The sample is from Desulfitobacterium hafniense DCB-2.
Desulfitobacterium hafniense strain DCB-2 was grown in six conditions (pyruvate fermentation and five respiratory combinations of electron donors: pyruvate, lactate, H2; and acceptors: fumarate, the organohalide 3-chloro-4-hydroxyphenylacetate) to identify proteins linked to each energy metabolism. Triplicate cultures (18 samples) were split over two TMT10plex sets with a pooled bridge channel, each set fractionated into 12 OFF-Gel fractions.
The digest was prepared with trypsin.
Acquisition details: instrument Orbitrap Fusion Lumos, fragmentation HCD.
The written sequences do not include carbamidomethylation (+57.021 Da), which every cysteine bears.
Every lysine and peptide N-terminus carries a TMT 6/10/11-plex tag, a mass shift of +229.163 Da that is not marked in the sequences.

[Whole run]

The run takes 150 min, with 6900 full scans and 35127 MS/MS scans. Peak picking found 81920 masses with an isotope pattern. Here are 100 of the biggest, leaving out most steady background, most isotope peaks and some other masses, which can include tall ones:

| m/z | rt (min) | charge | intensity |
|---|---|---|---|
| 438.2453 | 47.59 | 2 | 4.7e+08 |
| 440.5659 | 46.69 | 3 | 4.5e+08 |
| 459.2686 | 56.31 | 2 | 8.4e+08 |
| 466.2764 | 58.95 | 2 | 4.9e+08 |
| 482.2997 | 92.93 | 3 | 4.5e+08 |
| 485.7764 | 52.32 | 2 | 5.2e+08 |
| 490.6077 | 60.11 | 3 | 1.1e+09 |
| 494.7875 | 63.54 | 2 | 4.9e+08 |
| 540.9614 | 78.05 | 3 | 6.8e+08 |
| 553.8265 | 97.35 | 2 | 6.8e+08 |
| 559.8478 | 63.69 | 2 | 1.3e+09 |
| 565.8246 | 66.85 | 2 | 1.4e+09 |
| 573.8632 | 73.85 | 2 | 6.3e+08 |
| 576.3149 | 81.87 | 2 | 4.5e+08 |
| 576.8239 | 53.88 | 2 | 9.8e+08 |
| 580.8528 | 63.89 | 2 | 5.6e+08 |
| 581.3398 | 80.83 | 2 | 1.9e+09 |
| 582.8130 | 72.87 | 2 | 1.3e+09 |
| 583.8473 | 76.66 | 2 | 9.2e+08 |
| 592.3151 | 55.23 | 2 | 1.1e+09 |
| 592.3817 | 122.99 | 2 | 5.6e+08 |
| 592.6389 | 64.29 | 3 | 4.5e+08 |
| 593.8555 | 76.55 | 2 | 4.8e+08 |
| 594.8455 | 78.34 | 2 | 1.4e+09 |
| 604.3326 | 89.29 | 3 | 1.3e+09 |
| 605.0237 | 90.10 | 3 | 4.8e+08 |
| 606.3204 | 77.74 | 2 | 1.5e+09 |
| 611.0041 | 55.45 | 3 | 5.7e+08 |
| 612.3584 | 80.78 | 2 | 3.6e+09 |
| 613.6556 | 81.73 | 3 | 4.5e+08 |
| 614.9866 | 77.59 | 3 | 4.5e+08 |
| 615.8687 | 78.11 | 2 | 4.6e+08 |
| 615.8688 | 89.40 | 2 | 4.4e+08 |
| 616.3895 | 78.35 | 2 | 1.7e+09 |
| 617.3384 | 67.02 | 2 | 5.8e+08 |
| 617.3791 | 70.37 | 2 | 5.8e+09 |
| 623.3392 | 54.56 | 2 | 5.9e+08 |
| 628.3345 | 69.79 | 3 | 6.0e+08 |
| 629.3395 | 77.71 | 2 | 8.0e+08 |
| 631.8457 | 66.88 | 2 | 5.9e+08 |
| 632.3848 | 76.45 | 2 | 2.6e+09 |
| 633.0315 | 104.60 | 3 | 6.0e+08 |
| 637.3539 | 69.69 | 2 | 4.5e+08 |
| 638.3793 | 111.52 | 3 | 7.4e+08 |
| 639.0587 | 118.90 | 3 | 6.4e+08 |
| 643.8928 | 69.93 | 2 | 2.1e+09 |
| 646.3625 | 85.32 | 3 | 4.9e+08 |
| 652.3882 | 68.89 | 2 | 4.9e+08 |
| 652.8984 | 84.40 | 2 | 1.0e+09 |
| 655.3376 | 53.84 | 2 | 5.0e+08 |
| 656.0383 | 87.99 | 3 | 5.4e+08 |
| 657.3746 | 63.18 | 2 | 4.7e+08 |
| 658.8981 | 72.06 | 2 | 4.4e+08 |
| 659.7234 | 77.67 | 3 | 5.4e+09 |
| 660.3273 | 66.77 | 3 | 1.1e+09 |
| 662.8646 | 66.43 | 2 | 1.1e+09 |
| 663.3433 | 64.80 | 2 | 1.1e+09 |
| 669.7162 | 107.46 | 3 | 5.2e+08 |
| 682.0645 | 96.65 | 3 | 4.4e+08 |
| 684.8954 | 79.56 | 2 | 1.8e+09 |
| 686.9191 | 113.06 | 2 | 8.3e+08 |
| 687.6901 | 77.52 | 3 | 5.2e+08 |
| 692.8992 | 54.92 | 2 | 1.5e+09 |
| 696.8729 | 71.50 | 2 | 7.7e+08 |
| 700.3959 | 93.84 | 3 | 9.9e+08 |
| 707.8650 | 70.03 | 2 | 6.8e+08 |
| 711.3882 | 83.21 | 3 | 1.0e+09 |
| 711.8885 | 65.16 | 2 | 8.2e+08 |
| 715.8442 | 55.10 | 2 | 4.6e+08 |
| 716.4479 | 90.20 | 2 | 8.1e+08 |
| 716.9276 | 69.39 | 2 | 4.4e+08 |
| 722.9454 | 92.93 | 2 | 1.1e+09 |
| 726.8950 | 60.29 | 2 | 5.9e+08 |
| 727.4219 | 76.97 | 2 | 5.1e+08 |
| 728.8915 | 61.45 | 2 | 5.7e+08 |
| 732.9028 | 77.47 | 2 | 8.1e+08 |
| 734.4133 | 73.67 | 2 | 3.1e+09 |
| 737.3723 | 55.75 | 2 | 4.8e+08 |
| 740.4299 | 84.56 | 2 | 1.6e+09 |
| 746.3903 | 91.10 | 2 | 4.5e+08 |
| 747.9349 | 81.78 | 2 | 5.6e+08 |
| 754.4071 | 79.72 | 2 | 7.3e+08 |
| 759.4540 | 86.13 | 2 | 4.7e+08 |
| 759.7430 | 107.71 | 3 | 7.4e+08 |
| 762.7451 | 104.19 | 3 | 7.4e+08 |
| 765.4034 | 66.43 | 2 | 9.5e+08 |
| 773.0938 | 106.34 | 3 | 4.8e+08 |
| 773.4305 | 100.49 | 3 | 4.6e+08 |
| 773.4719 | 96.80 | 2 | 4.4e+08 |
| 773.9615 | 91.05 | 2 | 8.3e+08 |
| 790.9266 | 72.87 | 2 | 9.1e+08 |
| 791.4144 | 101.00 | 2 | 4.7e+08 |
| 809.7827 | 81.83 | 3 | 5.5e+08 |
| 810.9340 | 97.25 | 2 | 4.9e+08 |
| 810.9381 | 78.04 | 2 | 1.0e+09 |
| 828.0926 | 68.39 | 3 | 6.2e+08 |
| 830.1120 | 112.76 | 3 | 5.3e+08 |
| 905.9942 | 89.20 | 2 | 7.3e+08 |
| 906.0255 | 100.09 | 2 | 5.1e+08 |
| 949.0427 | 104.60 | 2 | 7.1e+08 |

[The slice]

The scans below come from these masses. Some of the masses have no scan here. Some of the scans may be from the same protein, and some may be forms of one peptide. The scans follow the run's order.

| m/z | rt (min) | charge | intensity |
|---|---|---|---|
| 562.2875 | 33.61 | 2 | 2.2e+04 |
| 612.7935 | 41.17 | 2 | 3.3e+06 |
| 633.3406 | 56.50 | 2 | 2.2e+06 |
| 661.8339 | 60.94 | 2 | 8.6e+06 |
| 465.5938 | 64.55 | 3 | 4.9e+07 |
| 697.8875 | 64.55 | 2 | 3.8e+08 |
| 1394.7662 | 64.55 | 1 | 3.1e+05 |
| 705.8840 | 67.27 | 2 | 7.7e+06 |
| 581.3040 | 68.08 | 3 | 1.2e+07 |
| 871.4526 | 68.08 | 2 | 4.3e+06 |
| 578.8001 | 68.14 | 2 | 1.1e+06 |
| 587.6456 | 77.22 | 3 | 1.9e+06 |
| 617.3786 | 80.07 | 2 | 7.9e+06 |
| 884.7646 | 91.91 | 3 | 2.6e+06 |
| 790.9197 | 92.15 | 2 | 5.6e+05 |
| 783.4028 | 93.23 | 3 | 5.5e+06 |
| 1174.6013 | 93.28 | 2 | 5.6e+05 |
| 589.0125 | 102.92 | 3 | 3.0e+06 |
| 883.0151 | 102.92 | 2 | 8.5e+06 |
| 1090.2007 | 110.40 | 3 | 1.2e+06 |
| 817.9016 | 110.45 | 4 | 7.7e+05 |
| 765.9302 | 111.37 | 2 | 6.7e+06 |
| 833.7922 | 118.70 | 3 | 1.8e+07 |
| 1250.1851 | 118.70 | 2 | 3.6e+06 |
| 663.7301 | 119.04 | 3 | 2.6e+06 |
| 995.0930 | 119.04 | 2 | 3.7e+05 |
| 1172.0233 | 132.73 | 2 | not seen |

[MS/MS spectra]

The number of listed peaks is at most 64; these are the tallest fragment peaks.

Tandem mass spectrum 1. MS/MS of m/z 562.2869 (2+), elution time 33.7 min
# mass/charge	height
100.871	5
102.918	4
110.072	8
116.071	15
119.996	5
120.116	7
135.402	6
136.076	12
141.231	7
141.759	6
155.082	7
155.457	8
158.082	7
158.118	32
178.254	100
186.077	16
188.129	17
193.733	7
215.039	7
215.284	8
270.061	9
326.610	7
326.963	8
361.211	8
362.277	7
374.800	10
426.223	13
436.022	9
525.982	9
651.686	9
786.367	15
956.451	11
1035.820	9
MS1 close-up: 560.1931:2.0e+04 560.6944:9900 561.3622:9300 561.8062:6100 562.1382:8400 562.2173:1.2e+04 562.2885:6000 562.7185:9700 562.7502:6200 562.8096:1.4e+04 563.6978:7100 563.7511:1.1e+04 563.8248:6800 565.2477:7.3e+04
Fragment annotation: none made
Ranked matches: not identified

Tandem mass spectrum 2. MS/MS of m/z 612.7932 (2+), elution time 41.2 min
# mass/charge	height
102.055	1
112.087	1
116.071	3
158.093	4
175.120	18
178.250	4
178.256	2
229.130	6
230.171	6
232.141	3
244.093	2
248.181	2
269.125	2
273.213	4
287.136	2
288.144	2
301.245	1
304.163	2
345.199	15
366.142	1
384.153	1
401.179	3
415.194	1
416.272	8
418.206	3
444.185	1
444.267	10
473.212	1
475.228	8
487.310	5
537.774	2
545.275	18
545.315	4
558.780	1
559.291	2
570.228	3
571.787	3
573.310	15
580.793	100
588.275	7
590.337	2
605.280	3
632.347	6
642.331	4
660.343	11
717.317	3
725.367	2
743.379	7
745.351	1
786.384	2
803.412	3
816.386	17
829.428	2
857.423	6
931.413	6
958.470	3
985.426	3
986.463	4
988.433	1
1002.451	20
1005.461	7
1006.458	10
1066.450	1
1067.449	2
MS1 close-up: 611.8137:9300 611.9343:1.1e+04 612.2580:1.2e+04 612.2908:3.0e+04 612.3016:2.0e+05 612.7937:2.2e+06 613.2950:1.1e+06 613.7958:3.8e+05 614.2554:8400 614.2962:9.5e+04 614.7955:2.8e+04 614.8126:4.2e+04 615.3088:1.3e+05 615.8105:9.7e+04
Fragment annotation: {"580.79": "precursor-CH4SO^2+", "175.12": "y1", "816.39": "y7-CH4SO", "573.31": "b3", "345.20": "b1", "660.34": "b4", "444.27": "b2", "416.27": "a2", "588.28": "y5-CH4SO", "743.38": "b5-CH4SO", "857.42": "b6-CH4SO", "632.35": "a4", "230.17": "tag ion", "642.33": "b4-H2O", "986.46": "b7-CH4SO", "158.09": "y1-NH3", "545.32": "a3", "717.32": "y6-CH4SO", "418.21": "y3", "401.18": "y3-NH3", "287.14": "y2-NH3", "304.16": "y2", "102.06": "immonium E", "112.09": "immonium R-NH3"}
Ranked matches: {"DVESM(ox)NER": "confident, 99%"}
Source protein: Uncharacterized protein (Dhaf_3103, B8G065)

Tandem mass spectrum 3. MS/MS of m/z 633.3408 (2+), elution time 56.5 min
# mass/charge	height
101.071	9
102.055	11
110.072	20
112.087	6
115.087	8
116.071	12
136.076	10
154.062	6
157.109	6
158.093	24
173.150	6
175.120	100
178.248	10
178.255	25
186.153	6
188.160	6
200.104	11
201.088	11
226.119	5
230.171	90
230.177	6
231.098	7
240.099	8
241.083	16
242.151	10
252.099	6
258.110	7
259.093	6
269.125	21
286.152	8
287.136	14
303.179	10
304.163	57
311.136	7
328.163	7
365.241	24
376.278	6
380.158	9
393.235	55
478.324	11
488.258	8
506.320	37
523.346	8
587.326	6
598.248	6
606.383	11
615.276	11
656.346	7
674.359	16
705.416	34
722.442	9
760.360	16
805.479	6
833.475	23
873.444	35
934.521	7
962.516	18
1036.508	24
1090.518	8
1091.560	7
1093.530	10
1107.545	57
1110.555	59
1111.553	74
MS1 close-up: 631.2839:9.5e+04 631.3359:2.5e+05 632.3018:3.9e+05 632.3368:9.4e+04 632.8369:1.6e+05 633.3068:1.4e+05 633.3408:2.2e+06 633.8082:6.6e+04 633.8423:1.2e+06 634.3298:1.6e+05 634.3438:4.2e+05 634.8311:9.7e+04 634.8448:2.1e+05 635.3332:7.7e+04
Fragment annotation: none made
Ranked matches: not identified

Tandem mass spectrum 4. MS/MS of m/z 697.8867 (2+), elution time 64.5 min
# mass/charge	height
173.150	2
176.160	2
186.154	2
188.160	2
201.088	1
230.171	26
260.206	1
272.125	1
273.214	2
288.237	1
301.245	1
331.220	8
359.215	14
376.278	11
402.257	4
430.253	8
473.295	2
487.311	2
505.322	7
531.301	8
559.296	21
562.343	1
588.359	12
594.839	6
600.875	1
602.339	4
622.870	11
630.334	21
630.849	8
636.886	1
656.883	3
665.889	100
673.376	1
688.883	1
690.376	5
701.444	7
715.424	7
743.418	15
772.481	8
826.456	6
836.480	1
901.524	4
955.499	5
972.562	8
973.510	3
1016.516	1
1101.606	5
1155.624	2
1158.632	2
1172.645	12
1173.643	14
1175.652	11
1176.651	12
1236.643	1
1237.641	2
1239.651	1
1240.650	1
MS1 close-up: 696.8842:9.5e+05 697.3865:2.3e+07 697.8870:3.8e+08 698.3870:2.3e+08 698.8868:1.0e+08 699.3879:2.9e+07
Fragment annotation: {"665.89": "precursor-CH4SO^2+", "230.17": "tag ion", "630.33": "b4", "559.30": "b3", "743.42": "b5", "359.22": "b1", "588.36": "y3-CH4SO", "376.28": "y1", "430.25": "b2", "772.48": "y5-CH4SO", "331.22": "a1", "972.56": "y7-CH4SO", "531.30": "a3", "505.32": "y2", "715.42": "a5", "701.44": "y4-CH4SO", "826.46": "b6-CH4SO", "955.50": "b7-CH4SO", "901.52": "y6-CH4SO", "602.34": "a4", "402.26": "a2", "487.31": "y2-H2O", "272.13": "int AEA", "836.48": "y5", "688.88": "precursor-H2O^2+"}
Ranked matches: {"EAEALM(ox)EK": "confident, 99%"}
Source protein: NADH-quinone oxidoreductase subunit B (nuoB, B8FRK6)

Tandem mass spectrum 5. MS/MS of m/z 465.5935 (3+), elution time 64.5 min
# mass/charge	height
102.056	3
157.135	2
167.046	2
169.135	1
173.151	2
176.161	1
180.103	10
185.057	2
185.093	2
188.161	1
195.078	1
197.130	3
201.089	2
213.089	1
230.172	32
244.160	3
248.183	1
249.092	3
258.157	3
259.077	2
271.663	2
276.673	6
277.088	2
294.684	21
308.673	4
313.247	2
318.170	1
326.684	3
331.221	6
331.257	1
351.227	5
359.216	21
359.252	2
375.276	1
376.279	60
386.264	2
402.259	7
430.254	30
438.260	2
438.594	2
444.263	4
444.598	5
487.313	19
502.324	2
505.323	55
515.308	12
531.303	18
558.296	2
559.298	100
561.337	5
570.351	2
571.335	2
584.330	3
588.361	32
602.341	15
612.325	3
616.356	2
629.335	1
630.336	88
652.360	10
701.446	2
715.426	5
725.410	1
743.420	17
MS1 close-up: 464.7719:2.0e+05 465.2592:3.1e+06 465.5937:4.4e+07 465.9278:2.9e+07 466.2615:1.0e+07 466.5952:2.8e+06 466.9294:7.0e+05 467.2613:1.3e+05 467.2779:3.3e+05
The same neutral mass as scan 4, at another charge and at about the same time. Recurring here: scan 4's b1, b2, b3, b4, b5, y1 and y2.
Fragment annotation: {"559.30": "b3", "630.34": "b4", "376.28": "y1", "505.32": "y2", "588.36": "y3-CH4SO", "230.17": "tag ion", "430.25": "b2", "359.22": "b1", "294.68": "y3-CH4SO^2+", "487.31": "y2-H2O", "531.30": "a3", "743.42": "b5", "602.34": "a4", "652.36": "y3", "402.26": "a2", "331.22": "a1", "444.60": "precursor-CH4SO^3+ 13C", "715.43": "a5", "444.26": "precursor-CH4SO^3+", "326.68": "y3^2+", "612.33": "b4-H2O", "244.16": "y2-H2O^2+", "249.09": "int M(ox)E-CO", "102.06": "immonium E", "259.08": "int M(ox)E-H2O", "701.45": "y4-CH4SO", "277.09": "int M(ox)E", "359.25": "y1-NH3", "201.09": "int AE", "725.41": "b5-H2O", "318.17": "y3-NH3^2+"}
Ranked matches: {"EAEALM(ox)EK": "confident, 99%"}
Source protein: NADH-quinone oxidoreductase subunit B (nuoB, B8FRK6)

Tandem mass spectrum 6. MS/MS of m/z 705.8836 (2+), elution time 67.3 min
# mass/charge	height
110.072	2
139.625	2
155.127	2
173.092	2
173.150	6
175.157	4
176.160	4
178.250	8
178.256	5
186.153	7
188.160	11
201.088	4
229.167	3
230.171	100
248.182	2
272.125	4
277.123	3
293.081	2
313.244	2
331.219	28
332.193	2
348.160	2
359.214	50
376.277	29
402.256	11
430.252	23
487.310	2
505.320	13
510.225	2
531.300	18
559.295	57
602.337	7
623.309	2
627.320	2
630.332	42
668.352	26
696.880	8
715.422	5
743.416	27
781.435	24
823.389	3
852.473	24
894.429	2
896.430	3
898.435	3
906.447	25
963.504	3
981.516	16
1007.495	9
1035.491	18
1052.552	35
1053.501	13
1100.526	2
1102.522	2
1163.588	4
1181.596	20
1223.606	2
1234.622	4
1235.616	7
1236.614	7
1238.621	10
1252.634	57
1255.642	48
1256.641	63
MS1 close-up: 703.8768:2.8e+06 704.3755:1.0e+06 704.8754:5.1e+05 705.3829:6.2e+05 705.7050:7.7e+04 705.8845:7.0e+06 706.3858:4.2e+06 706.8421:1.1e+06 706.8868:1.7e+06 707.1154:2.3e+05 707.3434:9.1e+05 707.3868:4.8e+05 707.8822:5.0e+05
Compared with scan 4, the neutral mass is about 15.99 Da heavier. Shared peaks include that scan's b1, b2, b3, b4, b5, y1 and y2. Moved by the same mass: that scan's y5 to 852.47.
Fragment annotation: {"230.17": "tag ion", "559.30": "b3", "359.21": "b1", "630.33": "b4", "1052.55": "y7", "376.28": "y1", "331.22": "a1", "743.42": "b5", "668.35": "y3", "906.45": "b6", "852.47": "y5", "781.44": "y4", "430.25": "b2", "531.30": "a3", "1035.49": "b7", "981.52": "y6", "505.32": "y2", "402.26": "a2", "1007.50": "a7", "696.88": "precursor-H2O^2+", "602.34": "a4", "715.42": "a5", "272.13": "int AEA", "201.09": "int AE", "277.12": "int LM(diox)", "963.50": "y6-H2O", "487.31": "y2-H2O", "293.08": "int M(diox)E", "348.16": "int ALM(diox)", "173.09": "int AE-CO"}
Ranked matches: {"EAEALM(diox)EK": "fairly confident, 90%"}
Source protein: NADH-quinone oxidoreductase subunit B (nuoB, B8FRK6)

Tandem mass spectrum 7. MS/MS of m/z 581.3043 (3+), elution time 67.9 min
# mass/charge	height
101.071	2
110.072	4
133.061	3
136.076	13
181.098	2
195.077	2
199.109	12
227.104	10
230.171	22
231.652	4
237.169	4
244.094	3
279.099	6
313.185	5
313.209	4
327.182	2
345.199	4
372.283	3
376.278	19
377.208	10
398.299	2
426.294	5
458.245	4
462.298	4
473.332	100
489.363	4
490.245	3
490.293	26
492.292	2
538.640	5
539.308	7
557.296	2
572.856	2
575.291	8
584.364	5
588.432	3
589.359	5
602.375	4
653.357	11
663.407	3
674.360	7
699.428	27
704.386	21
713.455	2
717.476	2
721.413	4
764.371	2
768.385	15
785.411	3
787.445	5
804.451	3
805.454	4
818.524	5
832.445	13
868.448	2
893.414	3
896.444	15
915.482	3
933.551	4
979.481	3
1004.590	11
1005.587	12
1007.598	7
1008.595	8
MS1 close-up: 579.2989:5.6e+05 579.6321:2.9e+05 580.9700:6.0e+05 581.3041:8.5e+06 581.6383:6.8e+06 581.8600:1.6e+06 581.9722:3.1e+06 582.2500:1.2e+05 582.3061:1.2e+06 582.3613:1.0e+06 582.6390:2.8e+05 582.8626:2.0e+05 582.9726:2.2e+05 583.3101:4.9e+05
Fragment annotation: {"473.33": "y2", "699.43": "y4", "490.29": "b2", "230.17": "tag ion", "704.39": "b4-CH4SO", "376.28": "y1", "768.39": "b4", "896.44": "b5", "136.08": "immonium Y", "832.45": "b5-CH4SO", "199.11": "int PE-CO", "653.36": "b3", "377.21": "b1", "227.10": "int PE", "279.10": "int YD", "426.29": "b2-CH4SO", "584.36": "y3-H2O", "589.36": "b3-CH4SO", "237.17": "y2^2+", "602.38": "y3", "462.30": "a2", "244.09": "int DQ", "979.48": "b6-CH4SO", "101.07": "immonium Q", "868.45": "a5"}
Ranked matches: {"M(ox)IYDQM(ox)PEPK": "confident, 99%"}
Source protein: NADH-quinone oxidoreductase subunit B (nuoB, B8FRK6)

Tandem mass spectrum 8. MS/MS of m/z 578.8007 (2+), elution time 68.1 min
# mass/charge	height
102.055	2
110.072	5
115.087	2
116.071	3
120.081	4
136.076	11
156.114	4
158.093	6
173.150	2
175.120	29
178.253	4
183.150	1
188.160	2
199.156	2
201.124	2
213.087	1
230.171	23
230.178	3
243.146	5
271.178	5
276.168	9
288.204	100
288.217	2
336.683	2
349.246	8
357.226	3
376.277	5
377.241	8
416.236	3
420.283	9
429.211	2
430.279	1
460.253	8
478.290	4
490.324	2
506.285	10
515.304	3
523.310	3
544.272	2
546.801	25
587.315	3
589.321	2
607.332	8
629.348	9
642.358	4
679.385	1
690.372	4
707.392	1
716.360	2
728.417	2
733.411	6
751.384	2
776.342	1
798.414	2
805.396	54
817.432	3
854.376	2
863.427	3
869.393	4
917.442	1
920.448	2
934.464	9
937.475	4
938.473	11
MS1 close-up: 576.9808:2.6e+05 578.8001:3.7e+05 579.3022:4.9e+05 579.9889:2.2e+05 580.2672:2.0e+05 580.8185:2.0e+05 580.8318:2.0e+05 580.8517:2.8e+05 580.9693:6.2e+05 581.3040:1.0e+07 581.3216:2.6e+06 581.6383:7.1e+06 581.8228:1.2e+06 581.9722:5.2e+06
Fragment annotation: {"288.20": "y2", "805.40": "b5-CH4SO", "175.12": "y1", "546.80": "precursor-CH4SO^2+", "230.17": "tag ion", "506.29": "b2", "377.24": "b1", "607.33": "b3", "349.25": "a1", "158.09": "y1-NH3", "271.18": "y2-NH3", "690.37": "b4-CH4SO", "869.39": "b5", "478.29": "a2", "120.08": "immonium F", "587.32": "y5-CH4SO", "589.32": "b3-H2O", "102.06": "immonium E", "716.36": "y6-CH4SO"}
Ranked matches: {"FETM(ox)DIR": "confident, 98%"}
Source protein: Extracellular solute-binding protein family 5 (Dhaf_0331, B8G0X9)

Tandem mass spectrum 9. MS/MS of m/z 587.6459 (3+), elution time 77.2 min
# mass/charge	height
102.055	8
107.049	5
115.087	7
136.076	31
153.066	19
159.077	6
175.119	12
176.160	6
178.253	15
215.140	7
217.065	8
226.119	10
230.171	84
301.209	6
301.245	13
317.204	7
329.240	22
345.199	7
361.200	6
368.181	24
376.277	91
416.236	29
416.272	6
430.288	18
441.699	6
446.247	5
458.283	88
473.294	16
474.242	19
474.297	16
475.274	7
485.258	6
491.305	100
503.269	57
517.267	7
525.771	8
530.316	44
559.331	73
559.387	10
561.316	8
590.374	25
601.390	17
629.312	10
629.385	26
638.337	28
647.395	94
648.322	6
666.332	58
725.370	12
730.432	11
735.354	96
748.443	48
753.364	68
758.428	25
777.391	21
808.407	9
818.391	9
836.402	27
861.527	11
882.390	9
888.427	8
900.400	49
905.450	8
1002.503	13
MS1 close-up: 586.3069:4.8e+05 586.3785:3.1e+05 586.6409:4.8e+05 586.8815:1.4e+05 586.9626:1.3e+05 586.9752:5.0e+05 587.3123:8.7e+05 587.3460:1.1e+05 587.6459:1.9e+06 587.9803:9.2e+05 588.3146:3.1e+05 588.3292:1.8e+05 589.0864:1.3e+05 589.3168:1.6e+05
Fragment annotation: {"491.31": "y2", "735.35": "b5-H2O", "647.40": "y4", "376.28": "y1", "230.17": "tag ion", "753.36": "b5", "666.33": "b4", "503.27": "b3", "900.40": "b6", "748.44": "y5", "136.08": "immonium Y", "416.24": "b2", "638.34": "a4", "836.40": "b6-CH4SO", "629.39": "y4-H2O", "590.37": "y3", "473.29": "y2-H2O", "725.37": "a5", "730.43": "y5-H2O", "861.53": "y6", "882.39": "b6-H2O", "215.14": "int LT", "475.27": "a3", "301.21": "b1", "159.08": "int TG", "648.32": "b4-H2O", "485.26": "b3-H2O"}
Ranked matches: {"ADSYSM(ox)LTGVDK": "confident, 99%"}
Source protein: NADH-quinone oxidoreductase subunit B (nuoB, B8FRK6)

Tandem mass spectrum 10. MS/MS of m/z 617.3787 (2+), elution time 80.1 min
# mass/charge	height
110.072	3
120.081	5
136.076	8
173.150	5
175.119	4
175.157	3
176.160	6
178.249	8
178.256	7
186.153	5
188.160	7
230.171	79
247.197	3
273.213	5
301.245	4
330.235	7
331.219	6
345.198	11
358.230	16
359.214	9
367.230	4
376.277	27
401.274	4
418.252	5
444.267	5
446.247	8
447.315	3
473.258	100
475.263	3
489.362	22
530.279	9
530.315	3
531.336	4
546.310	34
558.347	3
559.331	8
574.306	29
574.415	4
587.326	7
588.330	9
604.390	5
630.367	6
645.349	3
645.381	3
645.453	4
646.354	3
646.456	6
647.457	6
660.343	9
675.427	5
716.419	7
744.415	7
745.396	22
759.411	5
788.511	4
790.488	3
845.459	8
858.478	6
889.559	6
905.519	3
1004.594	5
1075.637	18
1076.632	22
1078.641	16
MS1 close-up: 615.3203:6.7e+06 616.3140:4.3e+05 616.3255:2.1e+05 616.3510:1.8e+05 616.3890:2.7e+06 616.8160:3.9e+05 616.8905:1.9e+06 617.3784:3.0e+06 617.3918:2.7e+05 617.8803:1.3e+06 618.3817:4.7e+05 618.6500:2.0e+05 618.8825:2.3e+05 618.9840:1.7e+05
Fragment annotation: {"230.17": "tag ion", "376.28": "y1", "489.36": "y2", "745.40": "b5", "559.33": "b3", "446.25": "b2", "630.37": "b4", "858.48": "b6", "675.43": "y4", "418.25": "a2", "604.39": "y3", "788.51": "y5", "531.34": "a3"}
Ranked matches: {"SELADLK": "leaning, 65%"}
Source protein: t-SNARE coiled-coil homology domain-containing protein (Dhaf_2019, B8FRE1), if the peptide is right

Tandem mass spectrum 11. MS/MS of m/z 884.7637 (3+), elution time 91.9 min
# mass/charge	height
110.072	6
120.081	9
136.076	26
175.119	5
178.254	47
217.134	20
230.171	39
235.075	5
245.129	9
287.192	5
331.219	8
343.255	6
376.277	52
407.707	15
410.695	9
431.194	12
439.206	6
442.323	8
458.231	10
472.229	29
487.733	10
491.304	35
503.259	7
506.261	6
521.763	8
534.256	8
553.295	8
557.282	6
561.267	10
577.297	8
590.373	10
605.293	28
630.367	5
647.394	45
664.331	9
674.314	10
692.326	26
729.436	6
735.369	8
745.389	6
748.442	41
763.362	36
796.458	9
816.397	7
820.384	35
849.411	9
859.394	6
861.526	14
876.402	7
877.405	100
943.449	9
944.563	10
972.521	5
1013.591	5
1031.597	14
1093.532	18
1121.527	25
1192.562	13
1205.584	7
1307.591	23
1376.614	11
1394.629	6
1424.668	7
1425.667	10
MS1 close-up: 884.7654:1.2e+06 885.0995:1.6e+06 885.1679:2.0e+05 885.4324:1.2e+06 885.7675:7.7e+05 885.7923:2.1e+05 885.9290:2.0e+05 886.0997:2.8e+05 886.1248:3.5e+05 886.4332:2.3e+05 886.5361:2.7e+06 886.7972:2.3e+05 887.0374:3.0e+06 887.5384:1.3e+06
Relative to scan 9, the neutral mass is about 891.35 Da heavier. Recurring here: scan 9's y1, y2, y3, y4, y5 and y6. Moved by the same mass: scan 9's b1 to 1192.56 (b11 here), b2 to 1307.59 (b12 here), b3 to 1394.63 (b13 here).
Fragment annotation: {"877.41": "b8", "376.28": "y1", "647.39": "y4", "748.44": "y5", "230.17": "tag ion", "763.36": "b6", "491.30": "y2", "820.38": "b7", "605.29": "b4", "136.08": "immonium Y", "692.33": "b5", "1121.53": "b10", "1307.59": "b12", "217.13": "int PF-CO", "1093.53": "a10", "1031.60": "y8-CH4SO", "861.53": "y6", "1192.56": "b11", "431.19": "int PFAD", "1376.61": "b13-H2O", "674.31": "b5-H2O", "590.37": "y3", "944.56": "y7-CH4SO", "849.41": "a8", "245.13": "int PF", "120.08": "immonium F", "664.33": "a5", "577.30": "a4", "534.26": "b3", "735.37": "a6", "506.26": "a3", "859.39": "b8-H2O", "1394.63": "b13", "235.08": "int SM(ox)", "287.19": "b1", "630.37": "y4-NH3"}
Ranked matches: {"GSCASAGGPFADSYSM(ox)LTGVDK": "confident, 99%"}
Source protein: NADH-quinone oxidoreductase subunit B (nuoB, B8FRK6)

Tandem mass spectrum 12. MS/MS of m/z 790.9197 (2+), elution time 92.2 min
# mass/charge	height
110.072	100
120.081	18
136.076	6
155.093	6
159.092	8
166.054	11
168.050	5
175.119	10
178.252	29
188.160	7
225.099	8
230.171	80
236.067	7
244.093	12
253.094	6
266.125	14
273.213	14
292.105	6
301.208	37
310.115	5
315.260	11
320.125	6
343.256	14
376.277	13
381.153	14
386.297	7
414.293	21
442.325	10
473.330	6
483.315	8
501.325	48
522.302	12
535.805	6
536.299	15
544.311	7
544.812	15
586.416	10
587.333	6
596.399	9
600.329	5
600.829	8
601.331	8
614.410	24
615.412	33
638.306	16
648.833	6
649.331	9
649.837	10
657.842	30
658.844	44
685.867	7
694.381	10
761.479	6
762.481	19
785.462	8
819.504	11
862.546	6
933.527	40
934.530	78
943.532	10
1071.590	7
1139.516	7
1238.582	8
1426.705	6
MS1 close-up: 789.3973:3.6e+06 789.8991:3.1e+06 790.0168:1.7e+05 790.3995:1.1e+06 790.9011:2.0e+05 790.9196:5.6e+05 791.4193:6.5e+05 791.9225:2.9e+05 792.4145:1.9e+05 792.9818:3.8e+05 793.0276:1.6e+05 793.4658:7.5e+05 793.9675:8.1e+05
Fragment annotation: {"230.17": "tag ion", "638.31": "y4", "343.26": "b1", "315.26": "a1", "442.33": "b2", "175.12": "y1", "943.53": "b7", "1238.58": "y10", "159.09": "immonium W", "1139.52": "y9", "136.08": "immonium Y"}
Ranked matches: {"IVIGESDYWNR": "tentative, 55%"}
Source protein: GCN5-related N-acetyltransferase (Dhaf_2807, B8FXB2), if the peptide is right

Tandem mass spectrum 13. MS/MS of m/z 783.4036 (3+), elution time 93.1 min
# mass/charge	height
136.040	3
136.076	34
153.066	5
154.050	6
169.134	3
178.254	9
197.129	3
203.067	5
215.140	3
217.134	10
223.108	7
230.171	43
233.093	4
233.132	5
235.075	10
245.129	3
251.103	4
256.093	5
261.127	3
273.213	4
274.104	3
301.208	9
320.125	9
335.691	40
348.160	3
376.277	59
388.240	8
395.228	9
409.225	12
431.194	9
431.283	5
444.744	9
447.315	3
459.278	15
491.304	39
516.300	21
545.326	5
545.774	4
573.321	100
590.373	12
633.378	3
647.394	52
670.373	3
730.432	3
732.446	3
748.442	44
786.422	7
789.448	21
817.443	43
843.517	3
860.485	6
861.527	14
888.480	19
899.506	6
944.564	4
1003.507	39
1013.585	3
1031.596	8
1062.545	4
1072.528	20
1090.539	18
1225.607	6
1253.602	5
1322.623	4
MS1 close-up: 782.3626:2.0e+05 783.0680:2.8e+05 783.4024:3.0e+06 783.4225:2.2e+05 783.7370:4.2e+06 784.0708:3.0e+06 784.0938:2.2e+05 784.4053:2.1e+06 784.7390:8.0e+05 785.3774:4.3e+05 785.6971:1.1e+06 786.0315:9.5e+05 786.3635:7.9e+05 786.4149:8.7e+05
Against scan 11, the neutral mass is about 304.08 Da lighter. Recurring here: scan 11's y1, y2, y3, y4, y5 and y6. Moved by the same mass: that scan's b4 to 301.21 (b1 here), b5 to 388.24 (b2 here), b6 to 459.28 (b3 here), b7 to 516.30 (b4 here), b8 to 573.32 (b5 here).
Fragment annotation: {"573.32": "b5", "376.28": "y1", "647.39": "y4", "748.44": "y5", "230.17": "tag ion", "817.44": "b7", "491.30": "y2", "1003.51": "b9", "136.08": "immonium Y", "789.45": "a7", "516.30": "b4", "1072.53": "b10-H2O", "888.48": "b8", "1090.54": "b10", "459.28": "b3", "861.53": "y6", "590.37": "y3", "217.13": "int PF-CO", "235.08": "int SM(ox)", "431.19": "int PFAD", "301.21": "b1", "1031.60": "y8-CH4SO", "388.24": "b2", "223.11": "int SY-CO", "1225.61": "a11", "860.49": "a8", "1253.60": "b11", "431.28": "a3", "233.13": "int M(ox)L-CO", "256.09": "int ADS-H2O", "545.33": "a5", "203.07": "int DS", "251.10": "int SY", "944.56": "y7-CH4SO", "1322.62": "b12-H2O", "273.21": "a1", "233.09": "int SY-H2O", "1062.55": "a10", "245.13": "int PF", "197.13": "int LT-H2O", "670.37": "b6", "274.10": "int ADS", "261.13": "int M(ox)L", "215.14": "int LT", "843.52": "y6-H2O", "348.16": "int SM(ox)L", "730.43": "y5-H2O"}
Ranked matches: {"ASAGGPFADSYSM(ox)LTGVDK": "confident, 99%"}
Source protein: NADH-quinone oxidoreductase subunit B (nuoB, B8FRK6)

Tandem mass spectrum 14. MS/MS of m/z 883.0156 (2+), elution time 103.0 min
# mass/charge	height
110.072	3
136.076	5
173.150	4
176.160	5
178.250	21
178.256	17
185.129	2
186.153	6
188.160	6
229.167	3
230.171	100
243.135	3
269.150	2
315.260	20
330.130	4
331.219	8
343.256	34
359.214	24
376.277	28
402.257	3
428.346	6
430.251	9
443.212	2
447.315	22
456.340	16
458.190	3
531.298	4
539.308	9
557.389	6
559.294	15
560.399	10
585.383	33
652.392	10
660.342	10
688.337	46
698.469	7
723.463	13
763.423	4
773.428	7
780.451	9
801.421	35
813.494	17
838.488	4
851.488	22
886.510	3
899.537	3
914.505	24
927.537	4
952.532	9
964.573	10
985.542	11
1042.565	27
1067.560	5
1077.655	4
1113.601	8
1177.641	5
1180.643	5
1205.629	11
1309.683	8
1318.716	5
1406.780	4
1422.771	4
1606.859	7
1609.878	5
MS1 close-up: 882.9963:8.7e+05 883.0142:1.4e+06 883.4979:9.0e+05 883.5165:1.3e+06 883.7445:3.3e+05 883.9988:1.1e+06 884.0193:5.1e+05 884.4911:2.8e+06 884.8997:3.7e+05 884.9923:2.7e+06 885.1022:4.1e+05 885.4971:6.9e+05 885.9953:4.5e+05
Fragment annotation: {"230.17": "tag ion", "343.26": "b1", "585.38": "b3", "376.28": "y1", "1042.57": "b7", "447.32": "y2", "315.26": "a1", "813.49": "b5", "456.34": "b2", "723.46": "y4", "1205.63": "b8", "560.40": "y3", "952.53": "y6", "1309.68": "y9", "698.47": "b4", "557.39": "a3", "428.35": "a2", "1318.72": "b9", "1067.56": "y7", "1180.64": "y8", "136.08": "immonium Y", "1177.64": "a8", "838.49": "y5", "927.54": "b6", "1422.77": "y10", "899.54": "a6", "458.19": "int IDND"}
Ranked matches: {"LIEIDNDYLAK": "confident, 99%"}
Source protein: t-SNARE coiled-coil homology domain-containing protein (Dhaf_2019, B8FRE1)

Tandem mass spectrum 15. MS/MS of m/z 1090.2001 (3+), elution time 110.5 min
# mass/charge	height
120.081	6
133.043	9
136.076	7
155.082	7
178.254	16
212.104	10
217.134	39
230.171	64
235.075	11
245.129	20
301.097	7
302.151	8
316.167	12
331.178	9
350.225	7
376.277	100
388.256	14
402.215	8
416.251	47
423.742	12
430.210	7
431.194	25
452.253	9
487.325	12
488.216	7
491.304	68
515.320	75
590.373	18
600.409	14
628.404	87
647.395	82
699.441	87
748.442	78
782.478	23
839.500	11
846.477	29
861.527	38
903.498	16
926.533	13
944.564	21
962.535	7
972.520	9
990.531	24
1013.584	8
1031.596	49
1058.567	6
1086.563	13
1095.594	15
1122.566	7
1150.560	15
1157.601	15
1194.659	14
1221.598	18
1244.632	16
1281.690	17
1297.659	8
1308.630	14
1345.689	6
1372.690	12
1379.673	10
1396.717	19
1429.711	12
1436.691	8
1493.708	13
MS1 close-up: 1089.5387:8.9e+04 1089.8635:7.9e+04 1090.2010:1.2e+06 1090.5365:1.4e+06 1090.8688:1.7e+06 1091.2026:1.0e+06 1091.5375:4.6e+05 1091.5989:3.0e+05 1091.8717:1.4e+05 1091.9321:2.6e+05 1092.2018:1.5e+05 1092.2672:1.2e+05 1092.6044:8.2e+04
Relative to scan 11, the neutral mass is about 616.31 Da heavier. Shared peaks include that scan's y1, y2, y3, y4, y5 and y6. Moved by the same mass: scan 11's b1 to 903.50 (b6 here), b3 to 1150.56 (b8 here), b4 to 1221.60 (b9 here), b5 to 1308.63 (b10 here), b6 to 1379.67 (b11 here).
Fragment annotation: {"376.28": "y1", "628.40": "b3", "699.44": "b4", "647.40": "y4", "748.44": "y5", "515.32": "b2", "491.30": "y2", "230.17": "tag ion", "1031.60": "y8-CH4SO", "416.25": "b1", "217.13": "int PF-CO", "861.53": "y6", "846.48": "b5", "431.19": "int PFAD", "990.53": "b7", "782.48": "b5-CH4SO", "944.56": "y7-CH4SO", "245.13": "int PF", "1396.72": "y11-CH4SO", "590.37": "y3", "1221.60": "b9", "1281.69": "y10-CH4SO", "903.50": "b6", "1244.63": "b10-CH4SO", "1157.60": "b9-CH4SO", "1095.59": "y8", "1150.56": "b8", "388.26": "a1", "1308.63": "b10", "1194.66": "y9-CH4SO", "600.41": "a3", "1493.71": "b13", "1086.56": "b8-CH4SO", "926.53": "b7-CH4SO", "1429.71": "b13-CH4SO", "316.17": "int PFA", "1372.69": "b12-CH4SO", "487.33": "a2", "839.50": "b6-CH4SO", "235.08": "int SM(ox)", "1379.67": "b11", "212.10": "int GGP", "972.52": "b7-H2O", "133.04": "immonium C(cam)", "1436.69": "b12", "302.15": "int GPF", "136.08": "immonium Y", "962.54": "a7", "1122.57": "a8", "155.08": "int GP", "1345.69": "y10", "120.08": "immonium F"}
Ranked matches: {"WVIAM(ox)GSCASAGGPFADSYSM(ox)LTGVDK": "confident, 99%"}
Source protein: NADH-quinone oxidoreductase subunit B (nuoB, B8FRK6)

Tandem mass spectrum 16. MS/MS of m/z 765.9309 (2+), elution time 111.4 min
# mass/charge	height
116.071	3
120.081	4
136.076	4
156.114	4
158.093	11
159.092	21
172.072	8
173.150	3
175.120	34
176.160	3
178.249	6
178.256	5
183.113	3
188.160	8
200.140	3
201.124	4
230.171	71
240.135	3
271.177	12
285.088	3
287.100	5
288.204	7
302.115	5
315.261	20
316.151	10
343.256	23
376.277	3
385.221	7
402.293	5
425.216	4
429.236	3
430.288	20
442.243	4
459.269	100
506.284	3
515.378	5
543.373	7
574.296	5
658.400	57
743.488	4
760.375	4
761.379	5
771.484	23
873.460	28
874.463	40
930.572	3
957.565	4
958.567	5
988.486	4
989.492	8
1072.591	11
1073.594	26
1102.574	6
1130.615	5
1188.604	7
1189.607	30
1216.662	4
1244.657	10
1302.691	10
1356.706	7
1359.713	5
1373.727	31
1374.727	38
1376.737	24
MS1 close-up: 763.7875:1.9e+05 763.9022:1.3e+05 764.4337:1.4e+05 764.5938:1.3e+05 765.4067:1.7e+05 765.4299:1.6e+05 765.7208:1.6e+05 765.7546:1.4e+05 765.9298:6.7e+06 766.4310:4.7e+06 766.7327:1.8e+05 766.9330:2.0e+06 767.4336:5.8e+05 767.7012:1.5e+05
Fragment annotation: {"459.27": "y4", "230.17": "tag ion", "658.40": "b4", "175.12": "y1", "873.46": "y7", "343.26": "b1", "771.48": "b5", "159.09": "immonium W", "315.26": "a1", "430.29": "b2", "271.18": "y2-NH3", "1072.59": "b7", "158.09": "y1-NH3", "316.15": "int SLD", "172.07": "int GN", "1188.60": "y10", "543.37": "b3", "385.22": "y3-NH3", "288.20": "y2", "958.57": "b6 13C", "302.12": "int WD", "287.10": "int DGN", "402.29": "a2", "515.38": "a3", "574.30": "y5", "957.57": "b6", "760.38": "y6", "442.24": "y4-NH3", "201.12": "int SL", "743.49": "a5", "988.49": "y8", "183.11": "int SL-H2O", "429.24": "int SLDL"}
Ranked matches: {"LSLDLWDGNLR": "confident, 99%"}
Source protein: GCN5-related N-acetyltransferase (Dhaf_2807, B8FXB2)

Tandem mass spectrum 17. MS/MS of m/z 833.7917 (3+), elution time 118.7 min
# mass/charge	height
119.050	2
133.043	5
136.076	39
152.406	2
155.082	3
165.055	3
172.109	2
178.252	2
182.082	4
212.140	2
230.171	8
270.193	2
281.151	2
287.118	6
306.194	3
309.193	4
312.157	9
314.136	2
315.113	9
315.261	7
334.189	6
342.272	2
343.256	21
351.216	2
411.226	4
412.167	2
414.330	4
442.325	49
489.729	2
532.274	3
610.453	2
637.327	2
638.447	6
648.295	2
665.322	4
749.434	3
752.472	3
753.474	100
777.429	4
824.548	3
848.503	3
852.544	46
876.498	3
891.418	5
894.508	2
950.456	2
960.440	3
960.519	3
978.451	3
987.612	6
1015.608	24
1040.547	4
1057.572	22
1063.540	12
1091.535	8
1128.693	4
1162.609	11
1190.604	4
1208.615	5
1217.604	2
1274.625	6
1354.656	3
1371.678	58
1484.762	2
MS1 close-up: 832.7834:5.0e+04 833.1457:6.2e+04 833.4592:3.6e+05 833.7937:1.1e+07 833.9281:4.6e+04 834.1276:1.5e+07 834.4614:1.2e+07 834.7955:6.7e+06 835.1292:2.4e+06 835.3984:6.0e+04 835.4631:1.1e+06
Fragment annotation: {"753.47": "b5", "1371.68": "y12", "442.33": "b2", "852.54": "b6", "136.08": "immonium Y", "1015.61": "b7", "1057.57": "y9", "343.26": "b1", "312.16": "int PVD", "315.11": "int PGC", "230.17": "tag ion", "315.26": "a1", "1274.63": "y11", "638.45": "b4", "987.61": "a7", "133.04": "immonium C(cam)", "414.33": "a2", "1128.69": "b8", "182.08": "y1", "665.32": "int PGCPPR", "1040.55": "y9-NH3", "411.23": "int VPVD", "155.08": "int PG", "824.55": "a6", "1354.66": "y12-NH3", "960.52": "y8", "1217.60": "y10", "351.22": "int PPR", "281.15": "y2", "412.17": "int PGCP", "1484.76": "y13", "314.14": "int PES", "610.45": "a4"}
Ranked matches: {"IVPVDVYIPGCPPRPESLVY": "confident, 99%"}
Source protein: NADH-quinone oxidoreductase subunit B (nuoB, B8FRK6)

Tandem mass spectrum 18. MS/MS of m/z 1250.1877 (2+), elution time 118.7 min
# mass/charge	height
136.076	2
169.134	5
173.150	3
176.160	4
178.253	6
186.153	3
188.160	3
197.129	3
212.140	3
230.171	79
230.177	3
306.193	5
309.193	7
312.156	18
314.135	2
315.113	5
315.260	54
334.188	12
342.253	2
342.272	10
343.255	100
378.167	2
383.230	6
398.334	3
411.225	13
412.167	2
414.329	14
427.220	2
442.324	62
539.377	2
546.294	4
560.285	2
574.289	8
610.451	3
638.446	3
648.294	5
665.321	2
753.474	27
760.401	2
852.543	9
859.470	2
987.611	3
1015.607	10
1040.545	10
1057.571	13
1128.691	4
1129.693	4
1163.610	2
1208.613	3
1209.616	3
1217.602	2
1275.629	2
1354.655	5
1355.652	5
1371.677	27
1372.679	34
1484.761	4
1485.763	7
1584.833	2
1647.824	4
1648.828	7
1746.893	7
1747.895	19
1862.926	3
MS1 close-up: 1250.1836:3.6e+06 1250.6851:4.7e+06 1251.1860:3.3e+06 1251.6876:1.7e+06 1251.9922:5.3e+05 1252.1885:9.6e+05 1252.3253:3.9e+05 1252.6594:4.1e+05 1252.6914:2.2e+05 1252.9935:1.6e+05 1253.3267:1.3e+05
Same neutral mass as scan 17, at another charge and at about the same time. Recurring here: scan 17's b5, b6, b7, b8, y9, y10, y12 and y13.
Fragment annotation: {"343.26": "b1", "230.17": "tag ion", "442.32": "b2", "315.26": "a1", "1372.68": "y12 13C", "1371.68": "y12", "753.47": "b5", "312.16": "int PVD", "414.33": "a2", "1057.57": "y9", "411.23": "int VPVD", "1015.61": "b7", "1040.55": "y9-NH3", "852.54": "b6", "574.29": "int PVDVY", "1746.89": "y15", "169.13": "int VP-CO", "315.11": "int PGC", "1355.65": "y12-NH3 13C", "1354.66": "y12-NH3", "1129.69": "b8 13C", "1128.69": "b8", "1484.76": "y13", "1647.82": "y14", "638.45": "b4", "197.13": "int VP", "987.61": "a7", "610.45": "a4", "136.08": "immonium Y", "314.14": "int PES", "665.32": "int PGCPPR", "539.38": "b3", "427.22": "int PESL", "1217.60": "y10", "412.17": "int PGCP", "378.17": "int DVY"}
Ranked matches: {"IVPVDVYIPGCPPRPESLVY": "confident, 99%"}
Source protein: NADH-quinone oxidoreductase subunit B (nuoB, B8FRK6)

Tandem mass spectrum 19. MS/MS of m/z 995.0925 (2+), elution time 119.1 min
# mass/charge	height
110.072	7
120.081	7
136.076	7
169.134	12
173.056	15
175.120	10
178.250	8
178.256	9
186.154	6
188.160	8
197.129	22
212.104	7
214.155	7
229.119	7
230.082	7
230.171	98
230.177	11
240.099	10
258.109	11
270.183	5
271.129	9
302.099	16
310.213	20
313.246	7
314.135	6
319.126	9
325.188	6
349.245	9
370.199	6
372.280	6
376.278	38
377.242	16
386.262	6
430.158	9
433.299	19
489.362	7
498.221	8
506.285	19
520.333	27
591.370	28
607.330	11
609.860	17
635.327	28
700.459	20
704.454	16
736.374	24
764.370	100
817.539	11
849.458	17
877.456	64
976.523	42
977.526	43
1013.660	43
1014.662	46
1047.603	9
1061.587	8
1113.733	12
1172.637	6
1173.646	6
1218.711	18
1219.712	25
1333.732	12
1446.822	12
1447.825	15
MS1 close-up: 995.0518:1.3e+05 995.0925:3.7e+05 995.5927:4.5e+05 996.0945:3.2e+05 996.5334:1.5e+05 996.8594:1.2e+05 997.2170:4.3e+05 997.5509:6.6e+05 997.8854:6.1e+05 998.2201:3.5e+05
Fragment annotation: {"764.37": "b4", "230.17": "tag ion", "877.46": "b5", "1014.66": "y8 13C", "977.53": "b6 13C", "1013.66": "y8", "976.52": "b6", "376.28": "y1", "591.37": "y4", "635.33": "b3", "520.33": "y3", "736.37": "a4", "197.13": "int VP", "310.21": "int IVP", "506.29": "b2", "433.30": "y2", "849.46": "a5", "377.24": "b1", "704.45": "y5", "169.13": "int VP-CO", "817.54": "y6", "607.33": "a3", "349.25": "a1", "120.08": "immonium F", "1173.65": "b8 13C", "1172.64": "b8"}
Ranked matches: {"FEEEIVPVLIASGK": "confident, 99%"}
Source protein: Acetyl-CoA acetyltransferase (Dhaf_4531, B8FWN4)

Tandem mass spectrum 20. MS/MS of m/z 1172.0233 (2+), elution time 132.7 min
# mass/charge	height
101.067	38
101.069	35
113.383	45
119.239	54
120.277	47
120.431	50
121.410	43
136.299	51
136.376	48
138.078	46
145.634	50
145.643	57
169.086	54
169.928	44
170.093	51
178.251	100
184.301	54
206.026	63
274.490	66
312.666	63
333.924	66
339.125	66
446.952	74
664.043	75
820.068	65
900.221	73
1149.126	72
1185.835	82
Fragment annotation: none made
Ranked matches: unidentified

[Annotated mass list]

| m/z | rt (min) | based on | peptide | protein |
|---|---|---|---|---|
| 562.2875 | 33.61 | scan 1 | unlabelled | - |
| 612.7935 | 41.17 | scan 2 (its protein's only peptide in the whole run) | DVESM(ox)NER | Uncharacterized protein (B8G065) (rests on one peptide) |
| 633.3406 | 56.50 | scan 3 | unlabelled | - |
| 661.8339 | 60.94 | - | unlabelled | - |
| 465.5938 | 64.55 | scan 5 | EAEALM(ox)EK | nuoB |
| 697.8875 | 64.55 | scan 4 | EAEALM(ox)EK | nuoB |
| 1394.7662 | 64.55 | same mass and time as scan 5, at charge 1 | EAEALM(ox)EK | nuoB |
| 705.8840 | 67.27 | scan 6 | EAEALM(diox)EK | nuoB |
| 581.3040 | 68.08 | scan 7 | M(ox)IYDQM(ox)PEPK | nuoB |
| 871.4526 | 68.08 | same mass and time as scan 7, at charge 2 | M(ox)IYDQM(ox)PEPK | nuoB |
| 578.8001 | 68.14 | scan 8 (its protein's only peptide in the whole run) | FETM(ox)DIR | Extracellular solute-binding protein family 5 (B8G0X9) (rests on one peptide) |
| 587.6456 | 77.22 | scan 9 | ADSYSM(ox)LTGVDK | nuoB |
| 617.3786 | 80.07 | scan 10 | SELADLK (uncertain) | t-SNARE coiled-coil homology domain-containing protein (B8FRE1), if the peptide is right |
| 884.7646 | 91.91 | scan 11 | GSCASAGGPFADSYSM(ox)LTGVDK | nuoB |
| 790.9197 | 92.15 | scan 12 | IVIGESDYWNR (uncertain) | GCN5-related N-acetyltransferase (B8FXB2), if the peptide is right |
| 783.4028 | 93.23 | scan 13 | ASAGGPFADSYSM(ox)LTGVDK | nuoB |
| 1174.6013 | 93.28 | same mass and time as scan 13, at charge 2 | ASAGGPFADSYSM(ox)LTGVDK | nuoB |
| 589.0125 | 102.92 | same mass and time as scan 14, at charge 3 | LIEIDNDYLAK | t-SNARE coiled-coil homology domain-containing protein (B8FRE1) |
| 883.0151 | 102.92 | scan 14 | LIEIDNDYLAK | t-SNARE coiled-coil homology domain-containing protein (B8FRE1) |
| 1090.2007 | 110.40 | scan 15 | WVIAM(ox)GSCASAGGPFADSYSM(ox)LTGVDK | nuoB |
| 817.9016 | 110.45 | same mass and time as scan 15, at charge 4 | WVIAM(ox)GSCASAGGPFADSYSM(ox)LTGVDK | nuoB |
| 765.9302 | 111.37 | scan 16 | LSLDLWDGNLR | GCN5-related N-acetyltransferase (B8FXB2) |
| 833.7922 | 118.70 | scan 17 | IVPVDVYIPGCPPRPESLVY | nuoB |
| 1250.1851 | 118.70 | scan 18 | IVPVDVYIPGCPPRPESLVY | nuoB |
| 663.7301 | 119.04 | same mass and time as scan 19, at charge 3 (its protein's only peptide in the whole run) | FEEEIVPVLIASGK | Acetyl-CoA acetyltransferase (B8FWN4) (rests on one peptide) |
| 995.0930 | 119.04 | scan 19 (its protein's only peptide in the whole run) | FEEEIVPVLIASGK | Acetyl-CoA acetyltransferase (B8FWN4) (rests on one peptide) |
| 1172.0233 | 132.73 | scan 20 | unlabelled | - |

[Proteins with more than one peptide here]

- Scans 4, 5, 6, 7, 9, 11, 13, 15, 17 and 18: 7 peptides of NADH-quinone oxidoreductase subunit B (nuoB, B8FRK6). These scans cover residues 11-18 and 95-151 of its 173 residues.